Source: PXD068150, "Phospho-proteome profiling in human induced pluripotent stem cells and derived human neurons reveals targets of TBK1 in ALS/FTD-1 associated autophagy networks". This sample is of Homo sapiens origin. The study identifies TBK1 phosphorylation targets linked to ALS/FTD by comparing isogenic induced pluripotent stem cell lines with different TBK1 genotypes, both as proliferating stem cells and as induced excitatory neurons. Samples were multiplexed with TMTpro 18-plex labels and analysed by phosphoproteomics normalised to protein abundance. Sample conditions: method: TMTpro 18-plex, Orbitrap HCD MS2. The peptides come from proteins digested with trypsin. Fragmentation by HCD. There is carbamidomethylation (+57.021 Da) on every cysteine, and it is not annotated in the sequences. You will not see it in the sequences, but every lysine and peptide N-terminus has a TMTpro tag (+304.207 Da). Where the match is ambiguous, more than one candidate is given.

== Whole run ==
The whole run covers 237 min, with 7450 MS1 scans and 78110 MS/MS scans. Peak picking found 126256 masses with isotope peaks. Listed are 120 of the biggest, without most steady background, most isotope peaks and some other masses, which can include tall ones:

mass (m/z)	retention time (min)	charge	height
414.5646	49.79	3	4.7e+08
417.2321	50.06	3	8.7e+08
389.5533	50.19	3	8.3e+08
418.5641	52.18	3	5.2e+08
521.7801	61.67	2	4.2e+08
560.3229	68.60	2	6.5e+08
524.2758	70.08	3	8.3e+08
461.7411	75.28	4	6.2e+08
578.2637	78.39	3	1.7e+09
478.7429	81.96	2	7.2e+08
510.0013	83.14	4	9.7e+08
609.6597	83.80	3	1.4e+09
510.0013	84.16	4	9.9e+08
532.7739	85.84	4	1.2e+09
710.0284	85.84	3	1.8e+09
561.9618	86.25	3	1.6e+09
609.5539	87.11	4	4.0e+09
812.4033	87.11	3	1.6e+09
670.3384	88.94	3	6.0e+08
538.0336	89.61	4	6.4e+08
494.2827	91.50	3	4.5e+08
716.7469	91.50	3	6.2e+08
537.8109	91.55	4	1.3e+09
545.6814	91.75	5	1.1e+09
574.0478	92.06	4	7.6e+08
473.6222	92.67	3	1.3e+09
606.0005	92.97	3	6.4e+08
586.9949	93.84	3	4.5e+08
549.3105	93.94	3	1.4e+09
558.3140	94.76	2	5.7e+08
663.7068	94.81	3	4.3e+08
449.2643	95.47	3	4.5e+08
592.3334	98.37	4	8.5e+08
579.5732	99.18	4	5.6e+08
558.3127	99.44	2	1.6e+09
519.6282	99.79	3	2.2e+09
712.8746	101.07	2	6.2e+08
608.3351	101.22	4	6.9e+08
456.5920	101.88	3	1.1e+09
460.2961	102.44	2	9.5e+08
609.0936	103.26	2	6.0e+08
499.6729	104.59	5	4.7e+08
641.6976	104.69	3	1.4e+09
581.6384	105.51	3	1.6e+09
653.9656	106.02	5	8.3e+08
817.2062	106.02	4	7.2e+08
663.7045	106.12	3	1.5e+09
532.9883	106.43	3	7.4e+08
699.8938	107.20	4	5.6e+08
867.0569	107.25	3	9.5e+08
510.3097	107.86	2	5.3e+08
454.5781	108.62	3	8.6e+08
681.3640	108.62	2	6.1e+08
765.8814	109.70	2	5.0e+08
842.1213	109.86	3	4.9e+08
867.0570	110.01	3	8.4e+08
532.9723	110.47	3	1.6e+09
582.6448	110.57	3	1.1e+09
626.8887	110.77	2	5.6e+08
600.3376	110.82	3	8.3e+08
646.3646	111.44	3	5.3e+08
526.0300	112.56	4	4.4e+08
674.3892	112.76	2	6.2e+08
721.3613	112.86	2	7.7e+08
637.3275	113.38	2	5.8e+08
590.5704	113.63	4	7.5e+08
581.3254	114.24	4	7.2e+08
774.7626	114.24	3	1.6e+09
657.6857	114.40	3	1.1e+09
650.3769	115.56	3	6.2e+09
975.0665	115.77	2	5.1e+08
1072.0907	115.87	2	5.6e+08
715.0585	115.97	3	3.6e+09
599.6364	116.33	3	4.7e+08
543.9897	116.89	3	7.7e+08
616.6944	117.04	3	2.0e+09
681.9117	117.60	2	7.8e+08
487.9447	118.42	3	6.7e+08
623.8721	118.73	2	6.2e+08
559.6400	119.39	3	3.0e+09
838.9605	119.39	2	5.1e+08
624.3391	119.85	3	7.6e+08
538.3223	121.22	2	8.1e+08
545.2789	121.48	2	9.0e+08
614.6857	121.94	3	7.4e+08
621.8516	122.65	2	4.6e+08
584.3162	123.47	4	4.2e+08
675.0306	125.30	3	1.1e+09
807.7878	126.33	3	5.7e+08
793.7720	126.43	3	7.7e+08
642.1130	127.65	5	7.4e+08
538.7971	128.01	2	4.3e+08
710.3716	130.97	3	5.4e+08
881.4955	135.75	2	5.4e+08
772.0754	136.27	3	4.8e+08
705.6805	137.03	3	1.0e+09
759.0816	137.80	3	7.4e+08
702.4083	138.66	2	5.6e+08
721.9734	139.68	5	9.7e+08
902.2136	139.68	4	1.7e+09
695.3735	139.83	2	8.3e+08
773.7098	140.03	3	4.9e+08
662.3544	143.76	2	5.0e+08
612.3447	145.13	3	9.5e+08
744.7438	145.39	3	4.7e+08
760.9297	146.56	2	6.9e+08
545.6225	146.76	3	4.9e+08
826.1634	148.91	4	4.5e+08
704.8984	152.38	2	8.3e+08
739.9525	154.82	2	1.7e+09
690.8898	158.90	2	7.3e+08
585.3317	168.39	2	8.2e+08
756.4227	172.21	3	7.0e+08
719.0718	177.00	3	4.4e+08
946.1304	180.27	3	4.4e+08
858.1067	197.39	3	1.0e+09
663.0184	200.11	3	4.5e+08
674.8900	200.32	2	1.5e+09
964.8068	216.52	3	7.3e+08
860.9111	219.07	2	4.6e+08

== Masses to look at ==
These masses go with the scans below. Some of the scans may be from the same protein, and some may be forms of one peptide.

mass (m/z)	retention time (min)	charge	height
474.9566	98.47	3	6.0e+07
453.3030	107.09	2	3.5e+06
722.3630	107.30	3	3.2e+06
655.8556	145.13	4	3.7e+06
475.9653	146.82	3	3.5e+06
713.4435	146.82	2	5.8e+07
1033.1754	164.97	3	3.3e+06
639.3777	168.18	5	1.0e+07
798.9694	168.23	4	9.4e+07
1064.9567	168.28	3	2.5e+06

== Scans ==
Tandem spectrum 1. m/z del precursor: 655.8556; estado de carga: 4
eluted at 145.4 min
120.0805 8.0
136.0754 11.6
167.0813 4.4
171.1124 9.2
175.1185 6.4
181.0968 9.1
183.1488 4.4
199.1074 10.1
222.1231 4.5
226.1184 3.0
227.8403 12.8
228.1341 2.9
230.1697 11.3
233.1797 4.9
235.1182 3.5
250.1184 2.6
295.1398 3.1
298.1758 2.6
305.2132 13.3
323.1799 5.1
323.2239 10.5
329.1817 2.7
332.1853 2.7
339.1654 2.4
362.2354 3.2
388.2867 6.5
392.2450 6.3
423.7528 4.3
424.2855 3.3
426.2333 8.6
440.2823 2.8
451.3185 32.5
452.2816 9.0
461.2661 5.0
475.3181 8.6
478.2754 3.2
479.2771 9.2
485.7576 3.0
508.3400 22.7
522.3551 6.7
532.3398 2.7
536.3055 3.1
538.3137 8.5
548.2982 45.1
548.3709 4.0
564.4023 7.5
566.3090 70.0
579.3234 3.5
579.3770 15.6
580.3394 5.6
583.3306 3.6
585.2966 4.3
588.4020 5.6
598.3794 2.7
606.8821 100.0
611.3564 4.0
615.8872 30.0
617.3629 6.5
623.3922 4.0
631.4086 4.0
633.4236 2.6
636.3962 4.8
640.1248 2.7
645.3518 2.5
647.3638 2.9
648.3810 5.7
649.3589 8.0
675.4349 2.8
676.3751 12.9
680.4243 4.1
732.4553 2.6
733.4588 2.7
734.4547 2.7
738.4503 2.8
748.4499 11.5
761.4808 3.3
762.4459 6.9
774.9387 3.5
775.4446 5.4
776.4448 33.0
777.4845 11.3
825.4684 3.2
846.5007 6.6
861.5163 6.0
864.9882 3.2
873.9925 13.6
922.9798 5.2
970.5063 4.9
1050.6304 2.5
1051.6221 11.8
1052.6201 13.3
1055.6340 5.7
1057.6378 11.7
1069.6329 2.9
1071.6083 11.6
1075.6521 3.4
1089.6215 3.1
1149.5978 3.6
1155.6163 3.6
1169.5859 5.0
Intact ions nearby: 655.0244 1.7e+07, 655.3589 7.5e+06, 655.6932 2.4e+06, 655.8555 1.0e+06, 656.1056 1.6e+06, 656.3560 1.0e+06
Suggested sequence: SSSPLPTVQLHPQS[+79.9663]PTAGK
Est. probability: 99%
Peaks accounted for:
566.3090  b3
548.2982  b3-H2O
776.4448  b5
451.3185  y1
508.3400  y2
579.3770  y3
873.9925  y14-H3PO4²⁺
305.2132  tag ion
676.3751  int. PTVQLH
1071.6083  y8-H3PO4
748.4499  a5
777.4845  y5
479.2771  b2
426.2333  int. PTVQ
538.3137  a3
846.5007  y6-H3PO4
392.2450  b1
775.4446  b12²⁺ 13C
922.9798  y14²⁺
1169.5859  y8
461.2661  b2-H2O
423.7528  y6-H3PO4²⁺
585.2966  y8²⁺
680.4243  y4
774.9387  b12²⁺
825.4684  y13-H3PO4²⁺
478.2754  int. VQLH
536.3055  y8-H3PO4²⁺
329.1817  int. TVQ
298.1758  int. SPL
645.3518  b4-H2O

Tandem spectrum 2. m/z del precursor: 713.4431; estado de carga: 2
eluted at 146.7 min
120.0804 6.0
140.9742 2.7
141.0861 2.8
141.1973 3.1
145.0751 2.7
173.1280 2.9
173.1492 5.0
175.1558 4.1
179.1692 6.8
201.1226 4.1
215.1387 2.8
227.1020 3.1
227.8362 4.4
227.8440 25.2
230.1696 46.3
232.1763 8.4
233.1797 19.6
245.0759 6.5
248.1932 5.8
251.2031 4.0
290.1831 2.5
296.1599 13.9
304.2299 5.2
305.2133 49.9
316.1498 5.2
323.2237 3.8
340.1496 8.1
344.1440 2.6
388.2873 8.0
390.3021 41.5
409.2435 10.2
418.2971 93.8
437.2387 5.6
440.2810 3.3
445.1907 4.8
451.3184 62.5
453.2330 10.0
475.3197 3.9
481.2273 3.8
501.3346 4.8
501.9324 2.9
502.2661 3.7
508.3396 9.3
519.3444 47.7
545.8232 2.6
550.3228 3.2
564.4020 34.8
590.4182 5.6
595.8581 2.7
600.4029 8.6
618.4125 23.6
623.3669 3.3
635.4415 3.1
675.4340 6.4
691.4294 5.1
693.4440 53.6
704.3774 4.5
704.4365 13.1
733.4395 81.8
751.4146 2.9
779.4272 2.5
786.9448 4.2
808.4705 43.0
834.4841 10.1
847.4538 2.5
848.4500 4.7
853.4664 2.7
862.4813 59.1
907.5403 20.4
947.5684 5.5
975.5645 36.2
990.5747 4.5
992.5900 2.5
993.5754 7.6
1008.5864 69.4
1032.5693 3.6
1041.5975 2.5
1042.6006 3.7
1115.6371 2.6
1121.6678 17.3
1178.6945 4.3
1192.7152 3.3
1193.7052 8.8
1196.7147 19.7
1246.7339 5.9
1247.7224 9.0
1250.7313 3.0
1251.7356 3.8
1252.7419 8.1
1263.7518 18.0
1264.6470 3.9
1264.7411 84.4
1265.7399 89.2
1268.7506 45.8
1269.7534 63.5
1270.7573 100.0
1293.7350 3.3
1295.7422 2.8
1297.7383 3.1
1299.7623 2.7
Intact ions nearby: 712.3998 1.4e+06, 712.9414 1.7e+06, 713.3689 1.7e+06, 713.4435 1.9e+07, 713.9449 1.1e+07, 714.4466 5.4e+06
Suggested sequence: LTVDELK
Est. probability: 50%
Other possibilities: ITVDELK (prob. 50%)
Leucine and isoleucine cannot be told apart here.
Fragments explained for the first candidate:
418.2971  b1
733.4395  b4
1008.5864  y6
451.3184  y1
862.4813  b5
693.4440  y3
305.2133  tag ion
519.3444  b2
808.4705  y4
390.3021  a1
975.5645  b6
564.4020  y2
618.4125  b3
907.5403  y5
704.4365  p-H2O²⁺
834.4841  a5
600.4029  b3-H2O
245.0759  int. DE
675.4340  y3-H2O
590.4182  a3
947.5684  a6
316.1498  int. TVD
445.1907  int. TVDE
501.3346  b2-H2O
990.5747  y6-H2O
201.1226  int. TV
173.1280  int. TV-CO
344.1440  int. VDE

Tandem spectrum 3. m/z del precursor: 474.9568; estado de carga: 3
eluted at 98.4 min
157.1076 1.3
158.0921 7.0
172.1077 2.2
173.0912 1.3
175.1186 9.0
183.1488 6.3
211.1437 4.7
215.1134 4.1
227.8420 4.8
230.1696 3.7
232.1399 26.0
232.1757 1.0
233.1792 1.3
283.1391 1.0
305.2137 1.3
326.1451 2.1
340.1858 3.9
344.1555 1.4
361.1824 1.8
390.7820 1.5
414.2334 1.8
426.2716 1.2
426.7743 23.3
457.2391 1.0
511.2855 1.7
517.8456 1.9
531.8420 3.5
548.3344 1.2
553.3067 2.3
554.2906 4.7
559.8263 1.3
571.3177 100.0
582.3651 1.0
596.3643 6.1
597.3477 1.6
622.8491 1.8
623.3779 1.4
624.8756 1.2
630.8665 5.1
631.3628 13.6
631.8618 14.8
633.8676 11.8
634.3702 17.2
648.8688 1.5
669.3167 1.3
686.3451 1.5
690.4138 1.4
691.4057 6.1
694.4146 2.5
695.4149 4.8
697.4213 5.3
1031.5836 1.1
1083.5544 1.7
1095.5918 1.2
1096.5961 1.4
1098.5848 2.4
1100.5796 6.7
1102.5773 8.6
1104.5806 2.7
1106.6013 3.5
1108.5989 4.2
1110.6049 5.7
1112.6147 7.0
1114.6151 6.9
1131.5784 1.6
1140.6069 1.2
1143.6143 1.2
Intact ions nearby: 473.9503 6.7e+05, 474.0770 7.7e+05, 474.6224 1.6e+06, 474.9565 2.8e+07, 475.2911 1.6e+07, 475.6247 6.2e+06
Suggested sequence: KDPLEGR
Est. probability: 99%
Peaks accounted for:
571.3177  y5
232.1399  y2
426.7743  b2²⁺
175.1186  y1
158.0921  y1-NH3
183.1488  int. PL-CO
596.3643  b5²⁺
554.2906  y5-NH3
211.1437  int. PL
215.1134  y2-NH3
340.1858  int. PLE
531.8420  b4²⁺
553.3067  y5-H2O
361.1824  y3
686.3451  y6
344.1555  y3-NH3
669.3167  y6-NH3
305.2137  tag ion
157.1076  y1-H2O
624.8756  b6²⁺
457.2391  y4-NH3

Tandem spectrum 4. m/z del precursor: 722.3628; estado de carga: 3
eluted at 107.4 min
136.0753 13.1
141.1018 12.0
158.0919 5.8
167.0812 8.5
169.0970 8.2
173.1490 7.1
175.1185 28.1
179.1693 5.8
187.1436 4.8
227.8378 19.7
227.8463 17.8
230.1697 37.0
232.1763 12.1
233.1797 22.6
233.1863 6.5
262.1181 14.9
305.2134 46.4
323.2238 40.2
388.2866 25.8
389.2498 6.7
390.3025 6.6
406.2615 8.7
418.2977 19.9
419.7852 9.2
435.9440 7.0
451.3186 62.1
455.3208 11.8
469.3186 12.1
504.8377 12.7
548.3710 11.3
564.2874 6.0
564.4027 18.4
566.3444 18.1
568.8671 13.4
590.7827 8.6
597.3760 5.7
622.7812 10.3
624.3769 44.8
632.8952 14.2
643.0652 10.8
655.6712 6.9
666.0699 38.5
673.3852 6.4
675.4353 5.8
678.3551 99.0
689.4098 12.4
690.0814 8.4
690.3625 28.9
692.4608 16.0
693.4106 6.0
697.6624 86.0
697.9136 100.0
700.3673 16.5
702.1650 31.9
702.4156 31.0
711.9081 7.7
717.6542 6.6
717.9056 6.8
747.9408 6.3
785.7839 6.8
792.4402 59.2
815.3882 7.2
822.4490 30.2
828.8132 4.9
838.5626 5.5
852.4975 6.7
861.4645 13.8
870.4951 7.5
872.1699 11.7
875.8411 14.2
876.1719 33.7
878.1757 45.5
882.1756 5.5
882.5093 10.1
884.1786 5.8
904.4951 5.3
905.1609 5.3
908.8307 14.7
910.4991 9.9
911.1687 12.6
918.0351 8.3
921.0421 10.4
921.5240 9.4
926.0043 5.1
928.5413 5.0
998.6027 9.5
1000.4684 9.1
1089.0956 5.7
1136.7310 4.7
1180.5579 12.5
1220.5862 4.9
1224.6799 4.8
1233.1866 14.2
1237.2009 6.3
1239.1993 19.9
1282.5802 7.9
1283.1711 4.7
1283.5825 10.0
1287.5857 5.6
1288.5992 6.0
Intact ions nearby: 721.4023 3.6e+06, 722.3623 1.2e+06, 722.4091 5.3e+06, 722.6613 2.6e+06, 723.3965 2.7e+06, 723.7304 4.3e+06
Suggested sequence: ISTTDVPM[+15.9949]GQHNFQNR
Est. probability: 90%
Peaks accounted for:
305.2134  tag ion
822.4490  b5
175.1185  y1
418.2977  b1
1180.5579  y10-CH4SO
689.4098  b4-H2O
622.7812  y10²⁺
921.5240  b6
1000.4684  y8
590.7827  y10-CH4SO²⁺
815.3882  y6
390.3025  a1
564.2874  y4
158.0919  y1-NH3

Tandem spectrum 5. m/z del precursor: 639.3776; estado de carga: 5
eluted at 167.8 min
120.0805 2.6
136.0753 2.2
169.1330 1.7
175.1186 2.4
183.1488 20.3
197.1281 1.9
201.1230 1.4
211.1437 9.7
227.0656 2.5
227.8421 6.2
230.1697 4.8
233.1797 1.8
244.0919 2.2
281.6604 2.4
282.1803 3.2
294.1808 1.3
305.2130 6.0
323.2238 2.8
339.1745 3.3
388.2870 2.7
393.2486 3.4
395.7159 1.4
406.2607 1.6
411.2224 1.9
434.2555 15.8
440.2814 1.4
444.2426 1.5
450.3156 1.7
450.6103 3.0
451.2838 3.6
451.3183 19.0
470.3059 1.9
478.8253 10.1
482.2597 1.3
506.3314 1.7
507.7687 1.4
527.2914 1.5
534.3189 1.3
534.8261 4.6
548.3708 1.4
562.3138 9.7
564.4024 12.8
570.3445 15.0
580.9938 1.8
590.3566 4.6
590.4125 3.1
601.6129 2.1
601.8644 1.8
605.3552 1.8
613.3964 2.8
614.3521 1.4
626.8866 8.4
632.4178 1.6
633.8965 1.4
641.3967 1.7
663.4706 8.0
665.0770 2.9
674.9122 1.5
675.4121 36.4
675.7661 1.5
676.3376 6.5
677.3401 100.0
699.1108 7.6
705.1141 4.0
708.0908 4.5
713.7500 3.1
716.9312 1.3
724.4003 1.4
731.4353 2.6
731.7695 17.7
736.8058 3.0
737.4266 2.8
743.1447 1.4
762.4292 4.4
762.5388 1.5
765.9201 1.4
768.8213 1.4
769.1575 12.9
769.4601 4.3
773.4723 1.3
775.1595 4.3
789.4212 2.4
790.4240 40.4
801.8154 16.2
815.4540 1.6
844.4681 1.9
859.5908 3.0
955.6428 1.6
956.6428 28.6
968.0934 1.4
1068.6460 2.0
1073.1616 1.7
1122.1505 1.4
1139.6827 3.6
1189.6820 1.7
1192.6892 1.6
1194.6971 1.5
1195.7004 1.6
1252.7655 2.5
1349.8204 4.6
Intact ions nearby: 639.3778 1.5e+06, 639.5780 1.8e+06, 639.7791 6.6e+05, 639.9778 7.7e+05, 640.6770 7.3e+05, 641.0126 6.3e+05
Suggested sequence: EQDLPLAEAVRPKT[+79.9663]PPVVIK
Est. probability: 99%
Peaks accounted for:
677.3401  b3
790.4240  b4
956.6428  y6
183.1488  int. LP-CO
451.3183  y1
731.7695  y14³⁺
801.8154  y16³⁺
434.2555  b1
564.4024  y2
478.8253  y6²⁺
211.1437  int. LP
562.3138  b2
663.4706  y3
305.2130  tag ion
708.0908  y13³⁺
762.4292  a4
769.4601  y15³⁺
393.2486  int. PPVV
282.1803  int. PLA
859.5908  y5
665.0770  y12³⁺
244.0919  int. QD
197.1281  int. PV
411.2224  int. PLAE
641.3967  y11³⁺
169.1330  int. PV-CO
506.3314  int. PPVVI
406.2607  a1
762.5388  y4
534.3189  a2
294.1808  int. PPV
482.2597  int. PLAEA

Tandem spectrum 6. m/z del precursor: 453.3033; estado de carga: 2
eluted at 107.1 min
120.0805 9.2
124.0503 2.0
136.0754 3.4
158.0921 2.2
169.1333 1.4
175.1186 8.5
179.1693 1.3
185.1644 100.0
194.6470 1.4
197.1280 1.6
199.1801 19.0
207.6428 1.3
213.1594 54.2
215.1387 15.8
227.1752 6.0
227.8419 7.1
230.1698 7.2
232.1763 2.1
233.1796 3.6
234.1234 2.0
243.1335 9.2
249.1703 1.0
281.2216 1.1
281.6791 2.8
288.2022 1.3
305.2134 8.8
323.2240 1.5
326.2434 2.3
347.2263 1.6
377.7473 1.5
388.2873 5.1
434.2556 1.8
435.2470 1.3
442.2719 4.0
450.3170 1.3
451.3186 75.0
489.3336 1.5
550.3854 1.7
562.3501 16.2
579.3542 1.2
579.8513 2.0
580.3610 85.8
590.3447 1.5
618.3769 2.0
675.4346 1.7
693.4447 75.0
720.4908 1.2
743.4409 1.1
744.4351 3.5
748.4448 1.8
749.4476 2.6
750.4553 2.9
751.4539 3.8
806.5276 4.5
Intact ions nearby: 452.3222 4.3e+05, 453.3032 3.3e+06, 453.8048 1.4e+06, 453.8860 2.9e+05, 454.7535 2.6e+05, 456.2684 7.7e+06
Suggested sequence: unidentified

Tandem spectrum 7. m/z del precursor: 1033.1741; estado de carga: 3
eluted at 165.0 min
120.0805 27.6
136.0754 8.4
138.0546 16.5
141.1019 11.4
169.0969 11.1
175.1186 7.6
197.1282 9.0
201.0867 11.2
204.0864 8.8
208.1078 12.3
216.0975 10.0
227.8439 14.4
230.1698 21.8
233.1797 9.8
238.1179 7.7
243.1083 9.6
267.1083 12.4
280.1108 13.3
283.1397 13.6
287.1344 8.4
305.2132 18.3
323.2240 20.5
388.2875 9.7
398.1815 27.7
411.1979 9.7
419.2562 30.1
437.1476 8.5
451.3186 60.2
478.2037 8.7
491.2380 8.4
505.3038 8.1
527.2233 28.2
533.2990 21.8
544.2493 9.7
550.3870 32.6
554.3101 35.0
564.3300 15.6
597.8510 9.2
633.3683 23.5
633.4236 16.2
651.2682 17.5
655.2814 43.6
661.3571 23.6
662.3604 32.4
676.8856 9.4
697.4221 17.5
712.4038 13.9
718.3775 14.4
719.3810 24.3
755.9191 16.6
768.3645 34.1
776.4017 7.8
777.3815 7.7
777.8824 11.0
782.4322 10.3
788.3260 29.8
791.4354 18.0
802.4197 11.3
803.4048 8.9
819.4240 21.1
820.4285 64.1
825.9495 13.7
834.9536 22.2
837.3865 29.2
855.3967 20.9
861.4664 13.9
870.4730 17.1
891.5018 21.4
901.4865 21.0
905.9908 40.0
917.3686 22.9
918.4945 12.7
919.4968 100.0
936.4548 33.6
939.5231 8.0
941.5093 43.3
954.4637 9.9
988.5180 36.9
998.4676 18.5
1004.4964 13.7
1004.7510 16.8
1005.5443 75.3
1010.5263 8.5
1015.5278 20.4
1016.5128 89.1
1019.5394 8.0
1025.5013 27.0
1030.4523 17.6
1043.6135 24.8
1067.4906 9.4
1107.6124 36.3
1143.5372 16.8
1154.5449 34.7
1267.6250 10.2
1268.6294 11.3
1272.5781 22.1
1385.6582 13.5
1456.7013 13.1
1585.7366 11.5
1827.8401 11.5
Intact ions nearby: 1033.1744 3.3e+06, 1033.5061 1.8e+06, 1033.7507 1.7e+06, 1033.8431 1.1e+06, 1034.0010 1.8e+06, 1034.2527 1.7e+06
Suggested sequence: EQLT[+79.9663]VAEITNACFEPANQM[+15.9949]VK
Est. probability: 60%
Peaks accounted for:
451.3186  y1
1107.6124  y7
554.3101  y7²⁺
550.3870  y2
120.0805  imm(F)
1043.6135  y7-CH4SO
305.2132  tag ion
697.4221  y3
633.4236  y3-CH4SO
939.5231  y5

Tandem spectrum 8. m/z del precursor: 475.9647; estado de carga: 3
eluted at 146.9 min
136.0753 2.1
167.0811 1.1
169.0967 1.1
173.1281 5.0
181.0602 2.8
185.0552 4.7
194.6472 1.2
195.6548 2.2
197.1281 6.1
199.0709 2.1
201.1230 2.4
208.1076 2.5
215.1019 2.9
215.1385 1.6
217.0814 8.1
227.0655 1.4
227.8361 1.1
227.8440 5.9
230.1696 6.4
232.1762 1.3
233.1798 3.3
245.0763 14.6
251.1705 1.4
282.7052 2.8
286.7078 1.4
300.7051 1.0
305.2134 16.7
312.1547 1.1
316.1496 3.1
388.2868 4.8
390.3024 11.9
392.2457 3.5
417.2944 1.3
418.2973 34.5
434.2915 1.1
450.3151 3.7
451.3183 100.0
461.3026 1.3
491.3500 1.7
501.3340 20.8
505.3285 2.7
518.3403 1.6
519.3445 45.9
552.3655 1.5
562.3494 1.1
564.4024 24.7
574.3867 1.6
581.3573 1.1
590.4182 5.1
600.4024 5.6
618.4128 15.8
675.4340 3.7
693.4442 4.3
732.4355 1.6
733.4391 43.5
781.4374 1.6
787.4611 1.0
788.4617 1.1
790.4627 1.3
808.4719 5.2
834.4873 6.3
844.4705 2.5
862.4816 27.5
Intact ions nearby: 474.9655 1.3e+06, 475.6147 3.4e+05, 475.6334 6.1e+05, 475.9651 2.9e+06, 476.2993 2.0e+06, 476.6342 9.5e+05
Suggested sequence: LTVDELK
Est. probability: 50%
Other possibilities: ITVDELK (prob. 50%)
Leucine and isoleucine cannot be told apart here.
Fragments explained for the first candidate:
451.3183  y1
519.3445  b2
733.4391  b4
418.2973  b1
862.4816  b5
564.4024  y2
501.3340  b2-H2O
305.2134  tag ion
618.4128  b3
245.0763  int. DE
390.3024  a1
217.0814  int. DE-CO
834.4873  a5
600.4024  b3-H2O
808.4719  y4
590.4182  a3
173.1281  int. TV-CO
693.4442  y3
675.4340  y3-H2O
316.1496  int. TVD
215.1019  int. VD
282.7052  y2²⁺
844.4705  b5-H2O
201.1230  int. TV
491.3500  a2
227.0655  int. DE-H2O
790.4627  y4-H2O
434.2915  y1-NH3

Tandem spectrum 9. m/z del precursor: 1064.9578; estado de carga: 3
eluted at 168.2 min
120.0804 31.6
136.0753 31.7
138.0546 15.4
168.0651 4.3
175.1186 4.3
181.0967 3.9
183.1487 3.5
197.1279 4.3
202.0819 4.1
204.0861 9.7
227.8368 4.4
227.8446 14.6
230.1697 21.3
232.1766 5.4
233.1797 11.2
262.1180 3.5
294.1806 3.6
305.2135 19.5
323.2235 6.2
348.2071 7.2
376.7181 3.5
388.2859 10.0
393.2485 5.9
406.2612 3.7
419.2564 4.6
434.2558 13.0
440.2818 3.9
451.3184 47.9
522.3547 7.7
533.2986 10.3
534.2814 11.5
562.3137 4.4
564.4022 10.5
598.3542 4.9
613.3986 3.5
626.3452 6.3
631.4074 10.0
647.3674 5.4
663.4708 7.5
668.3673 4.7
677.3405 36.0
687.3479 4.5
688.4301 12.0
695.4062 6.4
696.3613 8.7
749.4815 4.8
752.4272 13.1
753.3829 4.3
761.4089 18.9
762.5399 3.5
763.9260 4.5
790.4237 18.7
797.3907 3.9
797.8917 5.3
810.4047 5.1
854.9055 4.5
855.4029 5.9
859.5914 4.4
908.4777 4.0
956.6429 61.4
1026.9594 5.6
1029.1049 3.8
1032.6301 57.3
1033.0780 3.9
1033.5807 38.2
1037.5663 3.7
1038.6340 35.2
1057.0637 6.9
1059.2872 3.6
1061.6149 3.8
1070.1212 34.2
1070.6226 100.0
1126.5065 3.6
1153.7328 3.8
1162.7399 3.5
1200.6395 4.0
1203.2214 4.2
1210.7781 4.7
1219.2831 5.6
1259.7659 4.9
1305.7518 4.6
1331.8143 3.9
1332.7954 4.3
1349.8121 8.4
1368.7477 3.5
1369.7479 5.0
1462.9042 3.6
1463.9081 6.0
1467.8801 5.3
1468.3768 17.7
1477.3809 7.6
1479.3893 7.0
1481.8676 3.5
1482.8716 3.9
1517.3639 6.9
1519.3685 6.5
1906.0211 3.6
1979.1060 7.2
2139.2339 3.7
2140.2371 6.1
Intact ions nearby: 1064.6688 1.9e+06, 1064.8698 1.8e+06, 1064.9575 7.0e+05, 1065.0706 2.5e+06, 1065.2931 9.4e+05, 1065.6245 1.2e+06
The same neutral mass as scan 5, in a different charge state and at about the same time. Shared peaks include that scan's b3, b4, y1, y2, y3, y4, y5 and y6.
Suggested sequence: EQDLPLAEAVRPKT[+79.9663]PPVVIK
Est. probability: 99%
Peaks accounted for:
956.6429  y6
451.3184  y1
677.3405  b3
1070.1212  b14-H3PO4²⁺
305.2135  tag ion
790.4237  b4
434.2558  b1
564.4022  y2
663.4708  y3
2140.2371  b14-H3PO4 13C
393.2485  int. PPVV
763.9260  b11²⁺
859.5914  y5
562.3137  b2
1200.6395  b8
2139.2339  b14-H3PO4
406.2612  a1
1059.2872  p-NH3³⁺
294.1806  int. PPV
762.5399  y4

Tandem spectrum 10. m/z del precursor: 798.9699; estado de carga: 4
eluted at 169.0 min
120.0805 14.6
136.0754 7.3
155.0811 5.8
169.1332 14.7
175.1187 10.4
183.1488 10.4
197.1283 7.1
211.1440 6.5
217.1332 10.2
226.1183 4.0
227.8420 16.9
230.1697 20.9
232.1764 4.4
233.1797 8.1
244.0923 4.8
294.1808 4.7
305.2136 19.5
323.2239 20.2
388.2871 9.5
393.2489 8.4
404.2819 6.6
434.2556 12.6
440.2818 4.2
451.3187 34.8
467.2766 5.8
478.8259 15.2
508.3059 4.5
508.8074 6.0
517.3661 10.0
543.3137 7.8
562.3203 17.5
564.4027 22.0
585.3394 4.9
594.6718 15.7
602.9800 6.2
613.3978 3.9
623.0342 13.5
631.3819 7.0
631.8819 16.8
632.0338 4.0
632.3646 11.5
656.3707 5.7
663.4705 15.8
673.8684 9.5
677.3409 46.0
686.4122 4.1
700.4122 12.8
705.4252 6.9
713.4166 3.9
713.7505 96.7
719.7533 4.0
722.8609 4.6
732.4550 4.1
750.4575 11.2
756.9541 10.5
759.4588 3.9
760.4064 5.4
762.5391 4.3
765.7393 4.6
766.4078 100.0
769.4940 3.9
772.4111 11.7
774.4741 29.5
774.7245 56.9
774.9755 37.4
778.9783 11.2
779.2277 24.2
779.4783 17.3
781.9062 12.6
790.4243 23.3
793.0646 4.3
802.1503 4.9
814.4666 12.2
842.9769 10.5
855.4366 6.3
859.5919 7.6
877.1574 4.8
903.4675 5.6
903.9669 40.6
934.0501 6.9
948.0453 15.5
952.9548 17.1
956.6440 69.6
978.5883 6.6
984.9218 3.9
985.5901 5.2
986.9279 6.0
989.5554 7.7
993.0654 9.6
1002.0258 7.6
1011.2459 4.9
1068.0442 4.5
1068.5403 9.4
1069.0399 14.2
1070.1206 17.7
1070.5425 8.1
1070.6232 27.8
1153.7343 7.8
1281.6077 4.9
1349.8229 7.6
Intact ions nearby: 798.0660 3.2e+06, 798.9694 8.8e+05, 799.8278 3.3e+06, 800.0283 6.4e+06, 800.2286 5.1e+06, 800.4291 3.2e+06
The same neutral mass as scan 9, in a different charge state. Recurring here: scan 9's b3, b4, y1, y2, y3, y4, y5 and y6.
Suggested sequence: EQDLPLAEAVRPKT[+79.9663]PPVVIK
Est. probability: 99%
Peaks accounted for:
956.6440  y6
774.7245  p-H3PO4⁴⁺ 13C
677.3409  b3
774.9755  p-H3PO4⁴⁺ 13C2
451.3187  y1
774.4741  p-H3PO4⁴⁺
1070.6232  b14-H3PO4²⁺ 13C
790.4243  b4
564.4027  y2
305.2136  tag ion
1070.1206  b14-H3PO4²⁺
562.3203  b2
663.4705  y3
478.8259  y6²⁺
434.2556  b1
772.4111  b4-H2O
393.2489  int. PPVV
859.5919  y5
877.1574  b18³⁺
294.1808  int. PPV
762.5391  y4

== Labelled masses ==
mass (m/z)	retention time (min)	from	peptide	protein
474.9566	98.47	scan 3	KDPLEGR	MLEC
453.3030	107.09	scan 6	unlabelled	-
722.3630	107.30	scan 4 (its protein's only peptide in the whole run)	ISTTDVPM[+15.9949]GQHNFQNR	ADCY2 (rests on one peptide)
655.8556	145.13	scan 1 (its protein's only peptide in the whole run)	SSSPLPTVQLHPQS[+79.9663]PTAGK	PCDH7 (rests on one peptide)
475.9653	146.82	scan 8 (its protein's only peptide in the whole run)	LTVDELK (I or L uncertain)	CABP7 (or a close relative) (rests on one peptide)
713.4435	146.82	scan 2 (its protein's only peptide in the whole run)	LTVDELK (I or L uncertain)	CABP7 (or a close relative) (rests on one peptide)
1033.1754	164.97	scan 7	EQLT[+79.9663]VAEITNACFEPANQM[+15.9949]VK (uncertain)	TUBA1C, if the peptide is right
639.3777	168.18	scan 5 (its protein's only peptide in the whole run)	EQDLPLAEAVRPKT[+79.9663]PPVVIK	SYAP1 (rests on one peptide)
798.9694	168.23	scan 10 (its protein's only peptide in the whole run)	EQDLPLAEAVRPKT[+79.9663]PPVVIK	SYAP1 (rests on one peptide)
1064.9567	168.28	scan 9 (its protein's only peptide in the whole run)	EQDLPLAEAVRPKT[+79.9663]PPVVIK	SYAP1 (rests on one peptide)